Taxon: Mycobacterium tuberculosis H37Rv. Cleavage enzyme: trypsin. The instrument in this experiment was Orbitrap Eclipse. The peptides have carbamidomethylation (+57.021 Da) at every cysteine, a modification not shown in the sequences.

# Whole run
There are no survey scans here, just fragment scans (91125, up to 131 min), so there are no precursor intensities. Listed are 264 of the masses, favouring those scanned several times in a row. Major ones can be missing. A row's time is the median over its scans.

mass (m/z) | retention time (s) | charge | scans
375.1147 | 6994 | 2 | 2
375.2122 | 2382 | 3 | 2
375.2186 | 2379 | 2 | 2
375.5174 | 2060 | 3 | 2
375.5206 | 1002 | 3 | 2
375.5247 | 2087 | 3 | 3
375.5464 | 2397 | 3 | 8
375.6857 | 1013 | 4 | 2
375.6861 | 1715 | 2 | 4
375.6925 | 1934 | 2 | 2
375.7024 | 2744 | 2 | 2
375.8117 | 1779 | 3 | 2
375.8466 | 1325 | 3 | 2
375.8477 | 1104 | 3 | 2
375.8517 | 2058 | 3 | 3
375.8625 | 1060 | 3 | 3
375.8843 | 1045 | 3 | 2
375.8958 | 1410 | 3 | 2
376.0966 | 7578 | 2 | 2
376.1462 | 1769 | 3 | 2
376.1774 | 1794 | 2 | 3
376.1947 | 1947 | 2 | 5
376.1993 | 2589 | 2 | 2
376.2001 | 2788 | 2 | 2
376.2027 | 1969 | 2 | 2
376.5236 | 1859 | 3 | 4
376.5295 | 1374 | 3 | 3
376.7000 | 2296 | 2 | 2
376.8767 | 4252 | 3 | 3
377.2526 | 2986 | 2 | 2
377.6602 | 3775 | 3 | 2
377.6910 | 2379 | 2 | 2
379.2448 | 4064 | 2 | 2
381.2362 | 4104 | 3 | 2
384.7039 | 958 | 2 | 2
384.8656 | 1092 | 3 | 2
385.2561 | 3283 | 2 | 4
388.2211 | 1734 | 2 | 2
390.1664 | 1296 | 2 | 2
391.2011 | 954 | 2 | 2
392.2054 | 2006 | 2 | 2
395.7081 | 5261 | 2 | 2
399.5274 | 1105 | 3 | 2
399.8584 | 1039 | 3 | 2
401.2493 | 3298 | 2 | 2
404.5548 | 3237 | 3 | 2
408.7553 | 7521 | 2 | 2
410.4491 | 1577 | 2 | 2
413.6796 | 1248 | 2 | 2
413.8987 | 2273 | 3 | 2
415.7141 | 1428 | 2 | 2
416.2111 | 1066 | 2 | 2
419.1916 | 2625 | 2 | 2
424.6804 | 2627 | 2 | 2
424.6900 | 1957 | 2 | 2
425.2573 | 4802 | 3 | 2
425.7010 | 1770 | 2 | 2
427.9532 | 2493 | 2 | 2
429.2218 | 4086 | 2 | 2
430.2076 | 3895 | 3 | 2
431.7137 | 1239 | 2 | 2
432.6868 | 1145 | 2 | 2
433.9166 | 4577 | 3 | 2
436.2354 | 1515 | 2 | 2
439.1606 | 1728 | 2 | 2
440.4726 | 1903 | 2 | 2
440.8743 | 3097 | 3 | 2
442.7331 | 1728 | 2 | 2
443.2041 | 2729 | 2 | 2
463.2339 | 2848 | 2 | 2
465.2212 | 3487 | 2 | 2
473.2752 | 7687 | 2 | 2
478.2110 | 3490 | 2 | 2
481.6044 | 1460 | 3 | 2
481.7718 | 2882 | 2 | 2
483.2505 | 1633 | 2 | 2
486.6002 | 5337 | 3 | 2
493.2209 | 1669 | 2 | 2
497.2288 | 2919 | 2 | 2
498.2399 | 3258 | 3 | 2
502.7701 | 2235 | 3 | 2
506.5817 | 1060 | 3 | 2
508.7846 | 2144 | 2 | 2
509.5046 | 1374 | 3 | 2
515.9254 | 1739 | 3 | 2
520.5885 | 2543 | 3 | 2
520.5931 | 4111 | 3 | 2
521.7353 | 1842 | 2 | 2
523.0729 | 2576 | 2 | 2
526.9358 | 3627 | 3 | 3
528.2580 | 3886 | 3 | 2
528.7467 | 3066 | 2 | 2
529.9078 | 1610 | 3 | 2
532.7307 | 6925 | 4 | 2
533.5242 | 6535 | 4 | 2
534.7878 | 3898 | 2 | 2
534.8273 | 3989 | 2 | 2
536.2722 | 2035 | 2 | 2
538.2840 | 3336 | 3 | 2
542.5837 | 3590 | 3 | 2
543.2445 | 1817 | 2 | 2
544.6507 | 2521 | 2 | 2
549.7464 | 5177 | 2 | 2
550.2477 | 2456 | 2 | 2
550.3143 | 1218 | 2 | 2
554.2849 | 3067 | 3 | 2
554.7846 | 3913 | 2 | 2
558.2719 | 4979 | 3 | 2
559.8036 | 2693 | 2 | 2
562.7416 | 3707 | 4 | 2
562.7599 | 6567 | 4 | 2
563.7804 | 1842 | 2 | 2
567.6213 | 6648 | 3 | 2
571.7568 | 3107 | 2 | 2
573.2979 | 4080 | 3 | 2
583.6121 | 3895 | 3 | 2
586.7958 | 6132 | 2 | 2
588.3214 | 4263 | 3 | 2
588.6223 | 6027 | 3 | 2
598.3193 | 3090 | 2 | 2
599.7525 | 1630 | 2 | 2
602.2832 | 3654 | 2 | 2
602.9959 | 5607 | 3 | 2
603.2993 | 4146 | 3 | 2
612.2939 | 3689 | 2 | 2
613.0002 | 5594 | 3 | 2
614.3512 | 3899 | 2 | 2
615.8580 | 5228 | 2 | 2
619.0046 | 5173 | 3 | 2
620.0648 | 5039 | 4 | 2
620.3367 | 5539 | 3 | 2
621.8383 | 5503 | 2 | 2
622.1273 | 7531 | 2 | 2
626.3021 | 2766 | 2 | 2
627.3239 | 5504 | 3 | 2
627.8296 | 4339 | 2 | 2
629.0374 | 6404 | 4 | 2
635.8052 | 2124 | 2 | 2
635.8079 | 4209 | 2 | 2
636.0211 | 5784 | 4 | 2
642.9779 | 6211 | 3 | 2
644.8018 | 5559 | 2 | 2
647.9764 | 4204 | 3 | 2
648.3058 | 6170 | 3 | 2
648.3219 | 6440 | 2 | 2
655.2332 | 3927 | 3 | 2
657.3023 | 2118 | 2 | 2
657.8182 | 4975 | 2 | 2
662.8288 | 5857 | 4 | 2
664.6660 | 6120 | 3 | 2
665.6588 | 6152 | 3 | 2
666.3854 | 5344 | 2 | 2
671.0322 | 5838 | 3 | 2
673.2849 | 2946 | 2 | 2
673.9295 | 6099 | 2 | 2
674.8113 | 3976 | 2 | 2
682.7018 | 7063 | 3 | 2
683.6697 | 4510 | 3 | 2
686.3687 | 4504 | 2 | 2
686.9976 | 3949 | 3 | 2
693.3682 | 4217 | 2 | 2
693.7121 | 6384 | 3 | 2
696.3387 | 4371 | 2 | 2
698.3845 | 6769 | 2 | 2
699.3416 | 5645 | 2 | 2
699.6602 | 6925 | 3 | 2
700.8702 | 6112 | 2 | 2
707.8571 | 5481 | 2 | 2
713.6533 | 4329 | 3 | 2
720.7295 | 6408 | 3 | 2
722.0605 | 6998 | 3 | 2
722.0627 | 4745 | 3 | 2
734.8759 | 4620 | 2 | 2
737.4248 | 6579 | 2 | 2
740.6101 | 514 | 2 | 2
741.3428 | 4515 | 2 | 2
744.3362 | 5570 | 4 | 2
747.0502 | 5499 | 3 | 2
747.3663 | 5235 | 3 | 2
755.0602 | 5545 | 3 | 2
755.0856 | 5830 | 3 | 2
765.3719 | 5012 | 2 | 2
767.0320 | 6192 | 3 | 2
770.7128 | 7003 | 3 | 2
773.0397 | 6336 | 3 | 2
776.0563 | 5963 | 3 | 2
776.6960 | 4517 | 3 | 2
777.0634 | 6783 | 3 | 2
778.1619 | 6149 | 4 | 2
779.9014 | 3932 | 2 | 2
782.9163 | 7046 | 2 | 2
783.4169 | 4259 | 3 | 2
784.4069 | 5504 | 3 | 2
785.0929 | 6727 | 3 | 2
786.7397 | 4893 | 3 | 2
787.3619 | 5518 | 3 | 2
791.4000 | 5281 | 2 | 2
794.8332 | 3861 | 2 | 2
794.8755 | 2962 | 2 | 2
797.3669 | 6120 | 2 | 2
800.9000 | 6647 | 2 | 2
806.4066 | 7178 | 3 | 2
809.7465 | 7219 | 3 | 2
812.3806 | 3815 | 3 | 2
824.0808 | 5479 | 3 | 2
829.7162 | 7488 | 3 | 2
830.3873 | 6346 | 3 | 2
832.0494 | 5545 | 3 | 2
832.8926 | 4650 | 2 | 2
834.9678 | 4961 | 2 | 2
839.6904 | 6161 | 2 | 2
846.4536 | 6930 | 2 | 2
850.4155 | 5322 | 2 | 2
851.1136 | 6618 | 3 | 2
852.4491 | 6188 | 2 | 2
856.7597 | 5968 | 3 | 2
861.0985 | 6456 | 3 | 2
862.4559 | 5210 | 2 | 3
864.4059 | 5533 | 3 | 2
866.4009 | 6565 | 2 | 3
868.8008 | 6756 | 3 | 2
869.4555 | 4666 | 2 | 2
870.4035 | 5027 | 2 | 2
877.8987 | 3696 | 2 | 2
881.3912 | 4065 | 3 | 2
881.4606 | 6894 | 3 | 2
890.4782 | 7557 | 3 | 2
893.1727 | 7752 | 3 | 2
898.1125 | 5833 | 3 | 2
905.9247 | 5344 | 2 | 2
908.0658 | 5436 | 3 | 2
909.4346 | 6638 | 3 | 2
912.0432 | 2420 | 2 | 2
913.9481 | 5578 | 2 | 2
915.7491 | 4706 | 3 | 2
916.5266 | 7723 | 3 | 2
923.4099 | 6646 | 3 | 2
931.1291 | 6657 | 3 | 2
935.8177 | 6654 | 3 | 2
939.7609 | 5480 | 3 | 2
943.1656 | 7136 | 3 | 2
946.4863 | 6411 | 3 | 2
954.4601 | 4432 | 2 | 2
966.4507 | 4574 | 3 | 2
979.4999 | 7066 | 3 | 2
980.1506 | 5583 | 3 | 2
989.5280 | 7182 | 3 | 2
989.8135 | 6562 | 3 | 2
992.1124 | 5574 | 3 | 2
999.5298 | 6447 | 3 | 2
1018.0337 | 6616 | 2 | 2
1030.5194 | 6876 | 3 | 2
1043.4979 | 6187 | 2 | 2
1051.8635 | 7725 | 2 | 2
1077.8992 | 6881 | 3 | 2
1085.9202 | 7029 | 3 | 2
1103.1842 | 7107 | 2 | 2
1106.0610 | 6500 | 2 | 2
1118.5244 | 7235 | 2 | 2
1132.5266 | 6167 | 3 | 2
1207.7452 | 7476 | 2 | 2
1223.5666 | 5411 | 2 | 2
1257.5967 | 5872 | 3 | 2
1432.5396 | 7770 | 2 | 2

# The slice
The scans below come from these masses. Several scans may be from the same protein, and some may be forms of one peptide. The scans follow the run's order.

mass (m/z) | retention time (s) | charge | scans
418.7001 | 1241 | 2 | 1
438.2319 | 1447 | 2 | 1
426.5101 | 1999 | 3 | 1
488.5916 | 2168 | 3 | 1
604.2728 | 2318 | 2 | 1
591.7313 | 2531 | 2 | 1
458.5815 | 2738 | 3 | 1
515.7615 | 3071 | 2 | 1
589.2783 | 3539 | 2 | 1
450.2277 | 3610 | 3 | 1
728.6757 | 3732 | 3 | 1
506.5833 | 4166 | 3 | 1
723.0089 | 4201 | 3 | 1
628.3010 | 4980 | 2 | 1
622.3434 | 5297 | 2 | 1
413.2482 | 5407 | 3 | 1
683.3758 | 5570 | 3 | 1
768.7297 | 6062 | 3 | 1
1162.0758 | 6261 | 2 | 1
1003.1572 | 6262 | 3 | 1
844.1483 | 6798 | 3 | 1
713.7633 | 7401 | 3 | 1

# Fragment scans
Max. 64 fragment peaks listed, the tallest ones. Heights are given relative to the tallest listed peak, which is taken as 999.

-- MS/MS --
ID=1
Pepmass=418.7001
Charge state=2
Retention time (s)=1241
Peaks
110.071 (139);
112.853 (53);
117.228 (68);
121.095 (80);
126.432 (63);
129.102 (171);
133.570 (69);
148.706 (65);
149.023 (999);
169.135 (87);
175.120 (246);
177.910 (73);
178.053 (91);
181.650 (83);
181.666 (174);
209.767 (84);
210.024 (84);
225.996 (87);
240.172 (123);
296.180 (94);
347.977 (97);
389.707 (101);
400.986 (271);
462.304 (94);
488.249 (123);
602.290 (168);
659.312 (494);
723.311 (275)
Labelled peaks: -
Best candidate: unassigned

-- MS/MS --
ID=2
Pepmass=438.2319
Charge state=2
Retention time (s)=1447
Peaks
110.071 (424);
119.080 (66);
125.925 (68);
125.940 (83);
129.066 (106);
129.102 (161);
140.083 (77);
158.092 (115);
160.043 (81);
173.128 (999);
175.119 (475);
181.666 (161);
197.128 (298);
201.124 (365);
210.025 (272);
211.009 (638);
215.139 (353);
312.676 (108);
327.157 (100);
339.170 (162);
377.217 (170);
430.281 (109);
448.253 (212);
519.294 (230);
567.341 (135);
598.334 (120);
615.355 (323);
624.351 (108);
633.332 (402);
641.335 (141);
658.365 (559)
Labelled peaks: 175.119 y1 | 377.217 y3 | 448.253 y4 | 519.294 y5 | 633.332 y6 | 158.092 y1-NH3 | 339.170 b3-H2O | 215.139 a2
Best candidate: EINAATTR
Probability correct: 0.99
From: Probable diacyglycerol O-acyltransferase Tgs4 (tgs4, P9WKC3)

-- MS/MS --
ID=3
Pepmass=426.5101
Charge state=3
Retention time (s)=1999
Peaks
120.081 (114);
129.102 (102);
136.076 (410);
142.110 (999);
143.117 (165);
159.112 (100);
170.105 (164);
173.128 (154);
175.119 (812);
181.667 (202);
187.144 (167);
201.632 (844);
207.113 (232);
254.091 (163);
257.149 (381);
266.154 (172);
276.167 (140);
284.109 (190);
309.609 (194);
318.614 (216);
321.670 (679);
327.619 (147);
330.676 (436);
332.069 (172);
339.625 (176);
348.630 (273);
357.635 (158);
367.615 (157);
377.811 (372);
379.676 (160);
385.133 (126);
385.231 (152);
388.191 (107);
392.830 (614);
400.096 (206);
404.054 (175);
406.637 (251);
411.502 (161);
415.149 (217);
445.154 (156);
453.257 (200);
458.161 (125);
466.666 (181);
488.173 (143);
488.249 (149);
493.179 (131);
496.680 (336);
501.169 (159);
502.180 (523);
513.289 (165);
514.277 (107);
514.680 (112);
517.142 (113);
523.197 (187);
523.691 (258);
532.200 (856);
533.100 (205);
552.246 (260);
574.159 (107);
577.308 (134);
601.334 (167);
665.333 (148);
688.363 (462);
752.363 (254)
Labelled peaks: -
Best candidate: unassigned

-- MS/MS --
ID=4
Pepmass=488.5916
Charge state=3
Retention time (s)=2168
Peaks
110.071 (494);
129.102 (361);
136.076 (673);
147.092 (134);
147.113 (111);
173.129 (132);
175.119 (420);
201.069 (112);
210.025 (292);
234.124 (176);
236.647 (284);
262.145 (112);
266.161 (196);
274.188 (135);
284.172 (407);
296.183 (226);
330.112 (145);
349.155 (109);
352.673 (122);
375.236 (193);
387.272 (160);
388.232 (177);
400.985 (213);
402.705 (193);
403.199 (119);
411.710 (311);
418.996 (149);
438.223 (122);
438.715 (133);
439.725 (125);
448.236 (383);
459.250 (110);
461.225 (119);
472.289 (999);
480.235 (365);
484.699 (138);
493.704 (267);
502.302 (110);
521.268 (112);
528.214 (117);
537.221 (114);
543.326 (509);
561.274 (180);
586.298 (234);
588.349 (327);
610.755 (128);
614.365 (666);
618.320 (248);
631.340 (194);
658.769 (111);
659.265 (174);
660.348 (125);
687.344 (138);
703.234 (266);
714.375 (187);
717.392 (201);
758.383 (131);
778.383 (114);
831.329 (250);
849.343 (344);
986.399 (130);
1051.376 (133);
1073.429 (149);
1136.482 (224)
Labelled peaks: 175.119 y1 | 375.236 y3 | 472.289 y4 | 236.647 y4++ | 543.326 y5 | 614.365 y6 | 586.298 b5 | 687.344 b6 | 461.225 b8++ | 403.199 int. YAAP | 136.076 imm. Y
Best candidate: RKDADTYAAPISR
Probability correct: 0.99
From: Restriction endonuclease (Rv3190c, O53336)

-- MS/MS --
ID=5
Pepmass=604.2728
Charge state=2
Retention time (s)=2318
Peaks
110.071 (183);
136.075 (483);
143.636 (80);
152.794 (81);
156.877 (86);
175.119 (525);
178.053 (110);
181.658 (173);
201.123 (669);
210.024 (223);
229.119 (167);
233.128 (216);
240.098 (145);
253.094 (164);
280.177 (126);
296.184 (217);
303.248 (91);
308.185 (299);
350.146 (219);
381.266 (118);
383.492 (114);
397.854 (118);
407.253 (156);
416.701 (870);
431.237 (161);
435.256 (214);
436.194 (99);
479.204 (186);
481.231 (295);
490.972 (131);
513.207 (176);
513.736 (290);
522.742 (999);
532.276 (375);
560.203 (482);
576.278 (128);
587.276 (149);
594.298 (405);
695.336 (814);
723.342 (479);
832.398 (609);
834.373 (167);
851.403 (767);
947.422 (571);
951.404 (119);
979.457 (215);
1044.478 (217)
Labelled peaks: 175.119 y1 | 532.276 y4 | 695.336 y5 | 832.398 y6 | 416.701 y6++ | 947.422 y7 | 1044.478 y8 | 522.742 y8++ | 513.207 b4 | 513.736 y8-H2O++ | 233.128 a2 | 201.123 int. EV-CO | 229.119 int. EV | 253.094 int. DH | 350.146 int. PDH | 110.071 imm. H | 136.075 imm. Y
Best candidate: YPDHYEVER
Probability correct: 0.99
From: UPF0336 protein Rv0635 (Rv0635, P9WFK1)

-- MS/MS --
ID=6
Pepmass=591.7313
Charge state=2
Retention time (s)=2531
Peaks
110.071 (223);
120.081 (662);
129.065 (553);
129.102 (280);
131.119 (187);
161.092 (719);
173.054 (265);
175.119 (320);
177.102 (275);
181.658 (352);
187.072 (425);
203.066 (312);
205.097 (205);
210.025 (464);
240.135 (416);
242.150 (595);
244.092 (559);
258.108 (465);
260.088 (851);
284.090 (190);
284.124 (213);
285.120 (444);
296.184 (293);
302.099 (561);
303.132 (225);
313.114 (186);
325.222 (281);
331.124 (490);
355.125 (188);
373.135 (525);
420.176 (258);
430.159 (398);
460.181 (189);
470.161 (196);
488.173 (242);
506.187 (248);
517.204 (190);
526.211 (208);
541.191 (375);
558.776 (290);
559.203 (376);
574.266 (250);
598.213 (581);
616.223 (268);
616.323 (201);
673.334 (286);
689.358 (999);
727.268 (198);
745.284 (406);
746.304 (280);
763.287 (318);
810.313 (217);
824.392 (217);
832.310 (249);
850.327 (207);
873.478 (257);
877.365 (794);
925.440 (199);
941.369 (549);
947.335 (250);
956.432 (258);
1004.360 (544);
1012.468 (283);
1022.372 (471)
Labelled peaks: 161.092 y2 | 420.176 y5 | 810.313 y9 | 129.065 b2 | 258.108 b3 | 373.135 b4 | 430.159 b5 | 559.203 b6 | 616.223 b7 | 763.287 b8 | 850.327 b9 | 1022.372 b11 | 355.125 b4-H2O | 541.191 b6-H2O | 598.213 b7-H2O | 745.284 b8-H2O | 832.310 b9-H2O | 947.335 b10-H2O | 1004.360 b11-H2O | 244.092 int. GEG | 260.088 int. SDG | 284.090 int. GED-H2O | 302.099 int. GED | 331.124 int. SDGA | 120.081 imm. F
Best candidate: AGEDGEGFSDGAA
Probability correct: 0.99
From: UPF0336 protein Rv0635 (Rv0635, P9WFK1)

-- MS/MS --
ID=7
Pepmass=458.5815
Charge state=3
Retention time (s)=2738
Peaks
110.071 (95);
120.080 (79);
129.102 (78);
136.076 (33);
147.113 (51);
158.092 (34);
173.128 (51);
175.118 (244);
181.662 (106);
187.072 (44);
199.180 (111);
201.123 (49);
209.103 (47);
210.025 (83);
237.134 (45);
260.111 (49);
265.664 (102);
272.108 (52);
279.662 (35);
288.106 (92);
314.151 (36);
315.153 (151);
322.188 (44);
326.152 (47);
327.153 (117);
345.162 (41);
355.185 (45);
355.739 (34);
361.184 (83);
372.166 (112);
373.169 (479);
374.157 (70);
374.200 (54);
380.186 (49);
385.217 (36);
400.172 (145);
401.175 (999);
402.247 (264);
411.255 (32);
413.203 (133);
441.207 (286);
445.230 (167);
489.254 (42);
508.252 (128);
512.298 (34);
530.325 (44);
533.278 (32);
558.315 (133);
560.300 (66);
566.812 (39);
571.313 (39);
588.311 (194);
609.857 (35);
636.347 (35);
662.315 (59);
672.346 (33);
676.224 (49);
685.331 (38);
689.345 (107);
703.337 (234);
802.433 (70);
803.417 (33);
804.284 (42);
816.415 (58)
Labelled peaks: 175.118 y1 | 402.247 y4 | 588.311 y6 | 703.337 y7 | 816.415 y8 | 237.134 b2 | 374.200 b3 | 445.230 b4 | 558.315 b5 | 279.662 b5++ | 158.092 y1-NH3 | 385.217 y4-NH3 | 685.331 y7-H2O | 560.300 y11-H2O++ | 322.188 int. HAL | 110.071 imm. H
Best candidate: VHHALIDGEGGLR
Probability correct: 0.99
From: Probable diacyglycerol O-acyltransferase Tgs4 (tgs4, P9WKC3)

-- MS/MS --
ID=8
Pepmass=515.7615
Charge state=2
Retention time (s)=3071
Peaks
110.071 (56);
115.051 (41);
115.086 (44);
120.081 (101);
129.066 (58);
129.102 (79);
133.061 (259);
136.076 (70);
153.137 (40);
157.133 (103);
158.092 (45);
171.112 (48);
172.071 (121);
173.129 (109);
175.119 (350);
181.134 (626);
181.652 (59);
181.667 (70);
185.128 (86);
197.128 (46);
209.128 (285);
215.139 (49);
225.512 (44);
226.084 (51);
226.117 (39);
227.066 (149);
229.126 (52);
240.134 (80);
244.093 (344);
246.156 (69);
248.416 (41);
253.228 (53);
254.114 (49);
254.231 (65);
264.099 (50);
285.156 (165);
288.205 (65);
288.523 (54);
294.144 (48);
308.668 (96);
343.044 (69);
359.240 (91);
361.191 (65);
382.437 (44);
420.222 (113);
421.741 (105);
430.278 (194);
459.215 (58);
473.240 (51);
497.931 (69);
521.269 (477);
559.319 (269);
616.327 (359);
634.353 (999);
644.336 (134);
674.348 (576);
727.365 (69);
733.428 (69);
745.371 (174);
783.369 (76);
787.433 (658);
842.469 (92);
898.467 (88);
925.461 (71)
Labelled peaks: 175.119 y1 | 288.205 y2 | 359.240 y3 | 430.278 y4 | 559.319 y5 | 674.348 y6 | 787.433 y7 | 244.093 b2 | 158.092 y1-NH3 | 898.467 y8-NH3 | 226.084 b2-H2O | 227.066 b2-NH3
Best candidate: DQLDEAALR
Probability correct: 0.99
From: (7aS)-7a-methyl-1,5-dioxo-2,3,5,6,7,7a-hexahydro-1H-indene-carboxyl-CoA hydrolase (echA20, I6Y3U6)

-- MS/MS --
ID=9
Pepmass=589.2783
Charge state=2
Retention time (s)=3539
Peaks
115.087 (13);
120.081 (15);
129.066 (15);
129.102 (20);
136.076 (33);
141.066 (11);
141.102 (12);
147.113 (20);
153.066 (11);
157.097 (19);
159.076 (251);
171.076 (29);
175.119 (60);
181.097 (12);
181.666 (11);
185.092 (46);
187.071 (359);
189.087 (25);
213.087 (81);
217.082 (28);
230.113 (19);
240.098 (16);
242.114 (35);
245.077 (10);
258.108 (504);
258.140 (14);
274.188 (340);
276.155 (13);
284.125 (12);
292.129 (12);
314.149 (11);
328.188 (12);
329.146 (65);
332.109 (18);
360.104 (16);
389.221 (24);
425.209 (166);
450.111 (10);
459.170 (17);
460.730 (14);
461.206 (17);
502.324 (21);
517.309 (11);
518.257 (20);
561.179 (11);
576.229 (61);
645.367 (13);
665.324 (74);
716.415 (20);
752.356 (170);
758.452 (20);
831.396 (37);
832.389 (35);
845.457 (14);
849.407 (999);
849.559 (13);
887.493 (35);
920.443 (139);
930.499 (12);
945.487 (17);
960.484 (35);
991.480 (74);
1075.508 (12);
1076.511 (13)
Labelled peaks: 175.119 y1 | 274.188 y2 | 518.257 y4 | 665.324 y5 | 752.356 y6 | 849.407 y7 | 425.209 y7++ | 920.443 y8 | 460.730 y8++ | 991.480 y9 | 187.071 b2 | 258.108 b3 | 329.146 b4 | 831.396 y7-H2O | 832.389 y7-NH3 | 240.098 b3-H2O | 159.076 a2 | 230.113 a3 | 157.097 int. PS-CO | 185.092 int. PS | 245.077 int. ED | 461.206 int. PSFE | 576.229 int. PSFED | 120.081 imm. F
Best candidate: DAAAPSFEDVR
Probability correct: 0.99
From: dTDP-4-dehydrorhamnose 3,5-epimerase (rmlC, P9WH11)
Likely co-fragmented peptide: TDDEDVLLEK (2+), giving 147.113 y1 | 217.082 b2 | 276.155 y2 | 332.109 b3 | 502.324 y4 | 716.415 y6 | 845.457 y7 | 960.484 y8 | 1075.508 y9

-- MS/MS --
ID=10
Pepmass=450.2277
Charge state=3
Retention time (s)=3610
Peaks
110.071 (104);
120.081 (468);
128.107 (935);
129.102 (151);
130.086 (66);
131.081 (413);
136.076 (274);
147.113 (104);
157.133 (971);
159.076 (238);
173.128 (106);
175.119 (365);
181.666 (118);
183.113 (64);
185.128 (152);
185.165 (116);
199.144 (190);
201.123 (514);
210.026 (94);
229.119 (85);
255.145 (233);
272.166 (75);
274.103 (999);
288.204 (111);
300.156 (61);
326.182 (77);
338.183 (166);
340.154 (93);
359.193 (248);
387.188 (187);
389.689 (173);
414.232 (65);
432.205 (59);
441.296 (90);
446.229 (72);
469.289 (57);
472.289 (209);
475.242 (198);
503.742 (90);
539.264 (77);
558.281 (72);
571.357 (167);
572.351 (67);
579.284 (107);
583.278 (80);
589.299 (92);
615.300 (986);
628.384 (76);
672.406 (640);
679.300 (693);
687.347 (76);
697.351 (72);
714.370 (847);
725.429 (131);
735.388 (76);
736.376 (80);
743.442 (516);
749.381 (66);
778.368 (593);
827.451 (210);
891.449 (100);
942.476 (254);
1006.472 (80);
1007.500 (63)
Labelled peaks: 175.119 y1 | 338.183 y2 | 475.242 y3 | 679.300 y5 | 340.154 y5++ | 778.368 y6 | 389.689 y6++ | 891.449 y7 | 446.229 y7++ | 1006.472 y8 | 503.742 y8++ | 539.264 y9++ | 185.128 b2 | 272.166 b3 | 558.281 y4-CH4SO | 615.300 y5-CH4SO | 714.370 y6-CH4SO | 827.451 y7-CH4SO | 414.232 y7-CH4SO++ | 942.476 y8-CH4SO | 157.133 a2 | 274.103 int. SAD | 300.156 int. ADI | 387.188 int. LSAD | 110.071 imm. H | 136.076 imm. Y
Best candidate: ALSADIVGM(+15.99)HYR
Probability correct: 0.99
From: UPF0336 protein Rv0635 (Rv0635, P9WFK1)

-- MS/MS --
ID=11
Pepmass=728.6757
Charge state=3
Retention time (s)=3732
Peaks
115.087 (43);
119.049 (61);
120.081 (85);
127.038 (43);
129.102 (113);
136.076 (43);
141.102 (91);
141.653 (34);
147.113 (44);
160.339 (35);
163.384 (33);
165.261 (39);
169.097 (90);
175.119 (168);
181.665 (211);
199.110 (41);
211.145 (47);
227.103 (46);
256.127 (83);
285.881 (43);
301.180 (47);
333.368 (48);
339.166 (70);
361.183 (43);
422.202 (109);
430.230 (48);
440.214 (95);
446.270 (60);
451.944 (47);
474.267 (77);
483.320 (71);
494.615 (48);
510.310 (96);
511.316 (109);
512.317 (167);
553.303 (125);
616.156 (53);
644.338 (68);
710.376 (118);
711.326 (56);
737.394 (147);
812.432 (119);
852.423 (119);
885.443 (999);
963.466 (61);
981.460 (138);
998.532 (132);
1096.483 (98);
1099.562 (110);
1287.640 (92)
Labelled peaks: 175.119 y1 | 446.270 y4 | 737.394 y6 | 852.423 y7 | 981.460 y8 | 1096.483 y9 | 644.338 b6 | 812.432 b8 | 963.466 y8-H2O | 115.087 a2 | 120.081 imm. F | 136.076 imm. Y
Best candidate: AAFKPEPAM(+15.99)QDEDYQSALR at M+1
Probability correct: 0.90
From: Restriction endonuclease (Rv3190c, O53336)

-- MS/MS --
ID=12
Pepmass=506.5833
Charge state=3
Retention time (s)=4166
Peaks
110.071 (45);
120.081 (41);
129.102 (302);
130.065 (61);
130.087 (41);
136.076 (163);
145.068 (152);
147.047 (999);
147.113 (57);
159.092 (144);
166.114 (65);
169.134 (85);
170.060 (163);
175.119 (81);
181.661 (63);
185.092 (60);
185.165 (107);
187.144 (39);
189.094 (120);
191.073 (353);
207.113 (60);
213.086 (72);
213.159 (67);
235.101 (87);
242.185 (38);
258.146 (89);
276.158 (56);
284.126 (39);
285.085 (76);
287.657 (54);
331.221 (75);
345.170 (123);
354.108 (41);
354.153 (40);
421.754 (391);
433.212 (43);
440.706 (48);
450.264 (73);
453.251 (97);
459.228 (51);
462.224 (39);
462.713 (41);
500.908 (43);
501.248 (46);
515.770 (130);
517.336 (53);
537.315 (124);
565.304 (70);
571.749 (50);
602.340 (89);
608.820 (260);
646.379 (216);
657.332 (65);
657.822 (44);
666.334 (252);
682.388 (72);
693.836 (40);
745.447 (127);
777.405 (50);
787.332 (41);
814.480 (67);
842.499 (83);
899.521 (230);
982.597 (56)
Labelled peaks: 175.119 y1 | 331.221 y2 | 166.114 y2++ | 287.657 y4++ | 345.170 y5++ | 459.228 y7++ | 515.770 y8++ | 565.304 y9++ | 608.820 y10++ | 666.334 y11++ | 787.332 y6-NH3 | 657.332 y11-H2O++ | 657.822 y11-NH3++ | 500.908 precursor-NH3+++ | 159.092 imm. W
Best candidate: WDSVLLDDQDRR
Probability correct: 0.99
From: dTDP-4-dehydrorhamnose 3,5-epimerase (rmlC, P9WH11)

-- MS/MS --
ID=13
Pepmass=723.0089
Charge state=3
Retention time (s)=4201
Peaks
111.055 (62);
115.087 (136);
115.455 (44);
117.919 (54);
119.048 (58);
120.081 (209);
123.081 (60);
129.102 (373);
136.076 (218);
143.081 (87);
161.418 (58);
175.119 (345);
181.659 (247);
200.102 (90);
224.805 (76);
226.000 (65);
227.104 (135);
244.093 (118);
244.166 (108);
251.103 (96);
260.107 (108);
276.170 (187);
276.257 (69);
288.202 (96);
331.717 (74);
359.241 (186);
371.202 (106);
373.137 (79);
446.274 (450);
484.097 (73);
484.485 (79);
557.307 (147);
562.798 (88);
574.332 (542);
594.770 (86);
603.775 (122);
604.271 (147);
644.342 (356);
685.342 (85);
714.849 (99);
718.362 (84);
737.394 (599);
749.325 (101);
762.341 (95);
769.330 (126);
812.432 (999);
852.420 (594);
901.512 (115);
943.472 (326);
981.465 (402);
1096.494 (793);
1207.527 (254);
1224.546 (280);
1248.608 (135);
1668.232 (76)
Labelled peaks: 175.119 y1 | 288.202 y2 | 359.241 y3 | 446.274 y4 | 574.332 y5 | 737.394 y6 | 852.420 y7 | 981.465 y8 | 1096.494 y9 | 1224.546 y10 | 762.341 y13++ | 143.081 b2 | 644.342 b6 | 371.202 b7++ | 812.432 b8 | 943.472 b9 | 557.307 y5-NH3 | 1207.527 y10-NH3 | 603.775 y10-H2O++ | 604.271 y10-NH3++ | 115.087 a2 | 227.104 int. PE | 244.093 int. QD | 260.107 int. MQ | 276.170 int. FK | 373.137 int. QDE | 120.081 imm. F | 136.076 imm. Y
Best candidate: AAFKPEPAMQDEDYQSALR
Probability correct: 0.99
From: Restriction endonuclease (Rv3190c, O53336)

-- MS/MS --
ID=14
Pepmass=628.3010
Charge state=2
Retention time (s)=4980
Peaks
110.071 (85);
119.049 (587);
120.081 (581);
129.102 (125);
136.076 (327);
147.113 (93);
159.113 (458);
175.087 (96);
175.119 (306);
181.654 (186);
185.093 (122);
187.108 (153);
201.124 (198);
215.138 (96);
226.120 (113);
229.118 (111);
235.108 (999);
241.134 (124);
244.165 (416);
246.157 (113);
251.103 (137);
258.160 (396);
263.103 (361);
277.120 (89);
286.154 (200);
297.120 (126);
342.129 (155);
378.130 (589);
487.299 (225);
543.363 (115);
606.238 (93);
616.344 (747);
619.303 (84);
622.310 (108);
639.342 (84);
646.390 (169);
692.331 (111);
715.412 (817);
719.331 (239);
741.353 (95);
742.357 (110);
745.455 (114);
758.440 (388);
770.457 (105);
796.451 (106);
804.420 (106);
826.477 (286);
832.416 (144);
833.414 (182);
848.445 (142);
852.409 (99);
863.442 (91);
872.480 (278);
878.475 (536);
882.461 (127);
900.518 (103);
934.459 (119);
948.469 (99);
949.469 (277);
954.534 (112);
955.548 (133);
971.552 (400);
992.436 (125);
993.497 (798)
Labelled peaks: 175.119 y1 | 246.157 y2 | 487.299 y4 | 616.344 y5 | 715.412 y6 | 878.475 y7 | 993.497 y8 | 263.103 b2 | 378.130 b3 | 992.436 b8-H2O | 235.108 a2 | 619.303 precursor-H2O++ | 201.124 int. VE-CO | 229.118 int. VE | 120.081 imm. F | 136.076 imm. Y
Best candidate: DFDYVEQIAR
Probability correct: 0.99
From: Glycerol-3-phosphate acyltransferase (plsB, P9WI61)

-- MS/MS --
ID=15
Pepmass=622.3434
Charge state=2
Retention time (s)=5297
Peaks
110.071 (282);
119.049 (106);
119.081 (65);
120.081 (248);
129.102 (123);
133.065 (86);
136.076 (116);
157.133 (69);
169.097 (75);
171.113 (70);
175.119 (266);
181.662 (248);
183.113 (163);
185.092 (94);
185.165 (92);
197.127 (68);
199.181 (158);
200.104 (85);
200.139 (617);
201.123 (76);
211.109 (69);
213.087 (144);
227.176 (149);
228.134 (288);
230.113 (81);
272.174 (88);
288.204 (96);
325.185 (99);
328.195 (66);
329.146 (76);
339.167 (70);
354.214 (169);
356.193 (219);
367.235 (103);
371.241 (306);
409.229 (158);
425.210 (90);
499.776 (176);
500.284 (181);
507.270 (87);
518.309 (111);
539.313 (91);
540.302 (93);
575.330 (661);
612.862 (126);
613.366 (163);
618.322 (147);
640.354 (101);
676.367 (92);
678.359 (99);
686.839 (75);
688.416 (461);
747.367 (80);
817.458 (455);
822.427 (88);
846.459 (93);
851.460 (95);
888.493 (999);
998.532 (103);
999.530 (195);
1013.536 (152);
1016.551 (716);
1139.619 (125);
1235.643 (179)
Labelled peaks: 175.119 y1 | 371.241 y3 | 518.309 y4 | 575.330 y5 | 688.416 y6 | 817.458 y7 | 409.229 y7++ | 888.493 y8 | 1016.551 y9 | 228.134 b2 | 356.193 b3 | 354.214 y3-NH3 | 999.530 y9-NH3 | 499.776 y9-H2O++ | 211.109 b2-NH3 | 339.167 b3-NH3 | 200.139 a2 | 328.195 a3 | 171.113 int. IG | 197.127 int. PV | 200.104 int. QA | 329.146 int. QAE | 120.081 imm. F
Best candidate: NLQAEIGFPVR
Probability correct: 0.99
From: Restriction endonuclease (Rv3190c, O53336)

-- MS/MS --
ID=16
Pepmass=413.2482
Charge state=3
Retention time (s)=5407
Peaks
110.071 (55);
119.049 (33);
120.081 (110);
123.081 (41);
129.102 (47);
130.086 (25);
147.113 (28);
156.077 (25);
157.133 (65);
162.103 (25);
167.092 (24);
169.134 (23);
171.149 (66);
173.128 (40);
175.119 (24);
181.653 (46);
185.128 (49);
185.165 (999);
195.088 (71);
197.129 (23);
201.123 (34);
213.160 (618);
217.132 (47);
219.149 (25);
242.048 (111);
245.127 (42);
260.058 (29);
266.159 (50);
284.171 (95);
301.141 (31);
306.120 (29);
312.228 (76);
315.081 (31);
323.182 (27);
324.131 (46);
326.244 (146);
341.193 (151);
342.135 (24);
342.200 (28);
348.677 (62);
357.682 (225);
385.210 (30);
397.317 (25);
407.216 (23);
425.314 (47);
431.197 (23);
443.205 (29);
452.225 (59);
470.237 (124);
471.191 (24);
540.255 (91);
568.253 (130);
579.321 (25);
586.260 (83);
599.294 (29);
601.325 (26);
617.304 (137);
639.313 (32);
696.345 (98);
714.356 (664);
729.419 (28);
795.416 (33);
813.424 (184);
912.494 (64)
Labelled peaks: 147.113 y1 | 284.171 y2 | 341.193 y3 | 470.237 y4 | 617.304 y5 | 714.356 y6 | 357.682 y6++ | 813.424 y7 | 407.216 y7++ | 912.494 y8 | 213.160 b2 | 326.244 b3 | 425.314 b4 | 129.102 y1-H2O | 130.086 y1-NH3 | 266.159 y2-H2O | 323.182 y3-H2O | 452.225 y4-H2O | 599.294 y5-H2O | 696.345 y6-H2O | 348.677 y6-H2O++ | 795.416 y7-H2O | 185.165 a2 | 397.317 a4 | 167.092 int. GH-CO | 169.134 int. VP-CO | 195.088 int. GH | 197.129 int. VP | 217.132 int. PF-CO | 245.127 int. PF | 306.120 int. EGH-H2O | 312.228 int. VLV | 324.131 int. EGH | 568.253 int. PFEGH | 110.071 imm. H | 120.081 imm. F
Best candidate: LVLVVPFEGHK
Probability correct: 0.99
From: Restriction endonuclease (Rv3190c, O53336)

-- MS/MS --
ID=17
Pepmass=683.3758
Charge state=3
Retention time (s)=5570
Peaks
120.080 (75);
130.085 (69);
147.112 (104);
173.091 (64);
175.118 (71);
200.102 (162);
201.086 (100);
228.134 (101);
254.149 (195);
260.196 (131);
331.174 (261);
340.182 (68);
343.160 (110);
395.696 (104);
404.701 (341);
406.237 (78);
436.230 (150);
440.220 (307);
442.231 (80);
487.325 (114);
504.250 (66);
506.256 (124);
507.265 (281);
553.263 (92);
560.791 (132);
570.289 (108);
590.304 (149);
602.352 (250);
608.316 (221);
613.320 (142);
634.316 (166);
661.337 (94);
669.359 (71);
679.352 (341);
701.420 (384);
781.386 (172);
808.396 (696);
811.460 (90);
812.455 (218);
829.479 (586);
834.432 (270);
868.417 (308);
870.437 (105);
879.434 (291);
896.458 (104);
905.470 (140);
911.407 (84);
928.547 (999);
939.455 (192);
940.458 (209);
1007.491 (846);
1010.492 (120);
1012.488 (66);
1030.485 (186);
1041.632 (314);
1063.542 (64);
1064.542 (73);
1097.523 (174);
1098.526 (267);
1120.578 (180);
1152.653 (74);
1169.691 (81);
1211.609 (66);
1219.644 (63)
Labelled peaks: 147.112 y1 | 260.196 y2 | 487.325 y4 | 602.352 y5 | 701.420 y6 | 829.479 y7 | 928.547 y8 | 1041.632 y9 | 1169.691 y10 | 436.230 b4 | 507.265 b5 | 608.316 b6 | 679.352 b7 | 340.182 b7++ | 808.396 b8 | 404.701 b8++ | 879.434 b9 | 440.220 b9++ | 1007.491 b10 | 504.250 b10++ | 1120.578 b11 | 560.791 b11++ | 1219.644 b12 | 130.085 y1-NH3 | 812.455 y7-NH3 | 406.237 y7-H2O++ | 590.304 b6-H2O | 661.337 b7-H2O | 331.174 b7-H2O++ | 395.696 b8-H2O++ | 173.091 int. AT | 200.102 int. AQ | 201.086 int. AE | 228.134 int. NI | 343.160 int. QVD | 442.231 int. EAQI
Best candidate: HANIATAEAQIVQVDQVLK
Probability correct: 0.99
From: UPF0336 protein Rv0635 (Rv0635, P9WFK1)

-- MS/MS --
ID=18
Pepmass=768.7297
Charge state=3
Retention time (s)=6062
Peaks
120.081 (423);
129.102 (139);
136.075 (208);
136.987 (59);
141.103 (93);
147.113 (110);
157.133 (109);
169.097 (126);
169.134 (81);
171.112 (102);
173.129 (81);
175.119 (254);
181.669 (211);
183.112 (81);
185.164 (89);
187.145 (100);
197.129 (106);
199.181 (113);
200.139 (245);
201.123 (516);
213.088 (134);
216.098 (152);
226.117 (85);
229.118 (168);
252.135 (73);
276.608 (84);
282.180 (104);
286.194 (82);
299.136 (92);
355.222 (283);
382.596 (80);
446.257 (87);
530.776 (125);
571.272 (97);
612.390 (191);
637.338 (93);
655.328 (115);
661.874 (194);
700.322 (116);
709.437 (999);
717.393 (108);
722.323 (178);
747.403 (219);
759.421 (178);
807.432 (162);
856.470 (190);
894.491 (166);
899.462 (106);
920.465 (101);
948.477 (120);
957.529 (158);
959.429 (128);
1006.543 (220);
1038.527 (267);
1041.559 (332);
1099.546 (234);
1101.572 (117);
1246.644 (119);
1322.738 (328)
Labelled peaks: 175.119 y1 | 612.390 y5 | 709.437 y6 | 355.222 y6++ | 957.529 y8 | 1038.527 y17++ | 229.118 b2 | 759.421 b6 | 856.470 b7 | 1099.546 b9 | 1246.644 b10 | 1041.559 y9-NH3 | 899.462 y15-NH3++ | 1006.543 y17-CH4SO++ | 201.123 a2 | 747.403 precursor-CH4SO+++ | 213.088 int. PD | 226.117 int. PQ | 120.081 imm. F
Best candidate: DIFNLRPDQFTTM(+15.99)PPQVLR
Probability correct: 0.99
From: Restriction endonuclease (Rv3190c, O53336)

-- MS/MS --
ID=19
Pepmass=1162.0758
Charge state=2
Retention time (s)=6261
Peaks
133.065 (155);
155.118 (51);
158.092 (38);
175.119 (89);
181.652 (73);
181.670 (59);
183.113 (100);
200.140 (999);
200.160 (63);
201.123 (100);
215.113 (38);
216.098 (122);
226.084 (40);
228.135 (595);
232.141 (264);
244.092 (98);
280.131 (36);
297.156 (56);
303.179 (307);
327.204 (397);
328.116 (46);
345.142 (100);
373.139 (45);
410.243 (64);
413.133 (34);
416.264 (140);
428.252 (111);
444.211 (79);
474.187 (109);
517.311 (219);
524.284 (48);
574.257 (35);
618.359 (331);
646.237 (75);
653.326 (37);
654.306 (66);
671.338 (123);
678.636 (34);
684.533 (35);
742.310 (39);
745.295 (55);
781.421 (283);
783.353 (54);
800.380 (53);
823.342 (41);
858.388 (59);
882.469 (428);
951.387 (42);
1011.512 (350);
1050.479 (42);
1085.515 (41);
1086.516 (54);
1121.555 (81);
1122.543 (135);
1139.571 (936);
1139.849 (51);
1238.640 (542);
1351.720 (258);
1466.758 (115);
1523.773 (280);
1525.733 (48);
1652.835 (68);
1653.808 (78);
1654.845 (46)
Labelled peaks: 175.119 y1 | 232.141 y2 | 303.179 y3 | 416.264 y4 | 517.311 y5 | 618.359 y6 | 781.421 y7 | 882.469 y8 | 1011.512 y9 | 1139.571 y10 | 1238.640 y11 | 1351.720 y12 | 1466.758 y13 | 1523.773 y14 | 228.135 b2 | 327.204 b3 | 428.252 b4 | 671.338 b6 | 800.380 b7 | 1085.515 b10 | 158.092 y1-NH3 | 215.113 y2-NH3 | 1121.555 y10-H2O | 1122.543 y10-NH3 | 410.243 b4-H2O | 524.284 b5-H2O | 653.326 b6-H2O | 654.306 b6-NH3 | 783.353 b7-NH3 | 200.140 a2 | 183.113 int. VT-H2O | 201.123 int. VT | 216.098 int. TN | 226.084 int. NE-H2O | 244.092 int. NE | 345.142 int. TNE | 373.139 int. NEE | 444.211 int. VTNE | 474.187 int. TNEE | 1086.516 b10 isotope
Best candidate: NIVTNEEGDLVQETYTTLAGR
Probability correct: 0.99
From: UPF0336 protein Rv0635 (Rv0635, P9WFK1)

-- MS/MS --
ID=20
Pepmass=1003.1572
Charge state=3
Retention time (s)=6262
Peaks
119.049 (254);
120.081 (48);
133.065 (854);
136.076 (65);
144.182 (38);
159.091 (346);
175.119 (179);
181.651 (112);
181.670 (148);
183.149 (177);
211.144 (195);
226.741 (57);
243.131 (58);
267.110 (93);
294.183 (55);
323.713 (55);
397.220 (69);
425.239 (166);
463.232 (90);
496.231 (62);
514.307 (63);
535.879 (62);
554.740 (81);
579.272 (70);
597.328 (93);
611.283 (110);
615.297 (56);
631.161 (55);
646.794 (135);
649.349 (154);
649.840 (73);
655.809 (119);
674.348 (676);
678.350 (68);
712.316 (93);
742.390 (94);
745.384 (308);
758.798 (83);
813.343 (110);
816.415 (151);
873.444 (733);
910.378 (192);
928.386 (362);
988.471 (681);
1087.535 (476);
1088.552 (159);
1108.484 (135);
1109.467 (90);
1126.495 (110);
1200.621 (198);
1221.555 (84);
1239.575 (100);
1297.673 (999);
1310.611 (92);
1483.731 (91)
Labelled peaks: 175.119 y1 | 674.348 y6 | 745.384 y7 | 816.415 y8 | 873.444 y9 | 988.471 y10 | 1087.535 y11 | 1200.621 y12 | 1297.673 y13 | 649.349 y13++ | 1483.731 y14 | 742.390 y14++ | 267.110 b2 | 712.316 b6 | 813.343 b7 | 928.386 b8 | 1126.495 b10 | 1239.575 b11 | 1310.611 b12 | 655.809 b12++ | 463.232 b4-H2O | 910.378 b8-H2O | 1108.484 b10-H2O | 554.740 b10-H2O++ | 1221.555 b11-H2O | 611.283 b11-H2O++ | 646.794 b12-H2O++ | 183.149 int. PL-CO | 211.144 int. PL | 425.239 int. PLVD | 597.328 int. PTLAVD | 159.091 imm. W
Best candidate: EHTICATDPTLAVDWPLVDGAAPSLSDR
Probability correct: 0.99
From: dTDP-4-dehydrorhamnose 3,5-epimerase (rmlC, P9WH11)

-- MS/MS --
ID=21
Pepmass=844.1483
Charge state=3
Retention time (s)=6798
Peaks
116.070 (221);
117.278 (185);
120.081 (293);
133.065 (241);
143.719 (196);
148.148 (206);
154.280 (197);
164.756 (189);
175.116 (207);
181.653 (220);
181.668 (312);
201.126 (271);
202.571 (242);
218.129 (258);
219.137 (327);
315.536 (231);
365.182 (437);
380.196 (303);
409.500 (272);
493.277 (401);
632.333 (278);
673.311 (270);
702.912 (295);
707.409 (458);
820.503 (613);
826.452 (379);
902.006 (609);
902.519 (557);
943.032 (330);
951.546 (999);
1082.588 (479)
Labelled peaks: 116.070 y1 | 380.196 b3 | 493.277 b4 | 707.409 b6 | 820.503 b7 | 702.912 b12++ | 902.006 b16++ | 951.546 b17++ | 943.032 b17-NH3++ | 120.081 imm. F
Best candidate: EIHLTLIPFALRPTAEVPTTTIP
Probability correct: 0.90
From: Restriction endonuclease (Rv3190c, O53336)

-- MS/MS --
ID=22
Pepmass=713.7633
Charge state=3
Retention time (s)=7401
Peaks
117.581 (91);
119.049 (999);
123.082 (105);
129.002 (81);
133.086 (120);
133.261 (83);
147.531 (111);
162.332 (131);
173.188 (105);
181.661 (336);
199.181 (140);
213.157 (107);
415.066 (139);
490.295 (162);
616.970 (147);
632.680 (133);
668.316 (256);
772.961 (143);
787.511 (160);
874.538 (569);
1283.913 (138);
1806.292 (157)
Labelled peaks: 490.295 y4 | 787.511 y7 | 874.538 y8 | 199.181 a2
Best candidate: ILQATPVTATGLVSALLLTTR
Probability correct: 0.60
From: Glycerol-3-phosphate acyltransferase (plsB, P9WI61), if the peptide is right

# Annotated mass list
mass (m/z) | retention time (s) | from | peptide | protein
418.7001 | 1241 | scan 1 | unassigned | -
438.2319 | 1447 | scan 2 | EINAATTR | tgs4
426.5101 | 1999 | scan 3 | unassigned | -
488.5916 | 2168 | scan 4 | RKDADTYAAPISR | Restriction endonuclease (O53336)
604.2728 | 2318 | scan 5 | YPDHYEVER | Rv0635
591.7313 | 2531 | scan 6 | AGEDGEGFSDGAA | Rv0635
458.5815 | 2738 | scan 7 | VHHALIDGEGGLR | tgs4
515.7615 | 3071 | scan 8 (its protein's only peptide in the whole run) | DQLDEAALR | echA20 (rests on one peptide)
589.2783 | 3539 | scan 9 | DAAAPSFEDVR | rmlC
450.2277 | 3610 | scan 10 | ALSADIVGM(+15.99)HYR | Rv0635
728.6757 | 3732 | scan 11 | AAFKPEPAM(+15.99)QDEDYQSALR at M+1 | Restriction endonuclease (O53336)
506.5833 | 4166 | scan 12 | WDSVLLDDQDRR | rmlC
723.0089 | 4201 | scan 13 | AAFKPEPAMQDEDYQSALR | Restriction endonuclease (O53336)
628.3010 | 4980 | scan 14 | DFDYVEQIAR | plsB
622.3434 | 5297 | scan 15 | NLQAEIGFPVR | Restriction endonuclease (O53336)
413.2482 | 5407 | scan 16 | LVLVVPFEGHK | Restriction endonuclease (O53336)
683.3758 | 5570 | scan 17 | HANIATAEAQIVQVDQVLK | Rv0635
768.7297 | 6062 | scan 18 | DIFNLRPDQFTTM(+15.99)PPQVLR | Restriction endonuclease (O53336)
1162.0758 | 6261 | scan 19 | NIVTNEEGDLVQETYTTLAGR | Rv0635
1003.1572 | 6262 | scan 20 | EHTICATDPTLAVDWPLVDGAAPSLSDR | rmlC
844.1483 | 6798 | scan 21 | EIHLTLIPFALRPTAEVPTTTIP | Restriction endonuclease (O53336)
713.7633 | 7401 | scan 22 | ILQATPVTATGLVSALLLTTR (uncertain) | plsB, if the peptide is right

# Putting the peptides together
- Scans 2 and 7: 2 peptides of Probable diacyglycerol O-acyltransferase Tgs4 (tgs4, P9WKC3). These scans cover residues 133-145 and 336-343 of its 474 residues.
- Scans 4, 11, 13, 15, 16, 18 and 21: 6 peptides of Restriction endonuclease (Rv3190c, O53336). These scans cover residues 96-125, 194-204, 206-218, 233-251 and 399-421 of its 421 residues.
- Scans 5, 6, 10, 17 and 19: 5 peptides of UPF0336 protein Rv0635 (Rv0635, P9WFK1). These scans cover residues 2-22, 74-92 and 125-158 of its 158 residues.
- Scans 9, 12 and 20: 3 peptides of dTDP-4-dehydrorhamnose 3,5-epimerase (rmlC, P9WH11). These scans cover residues 98-109 and 143-181 of its 202 residues.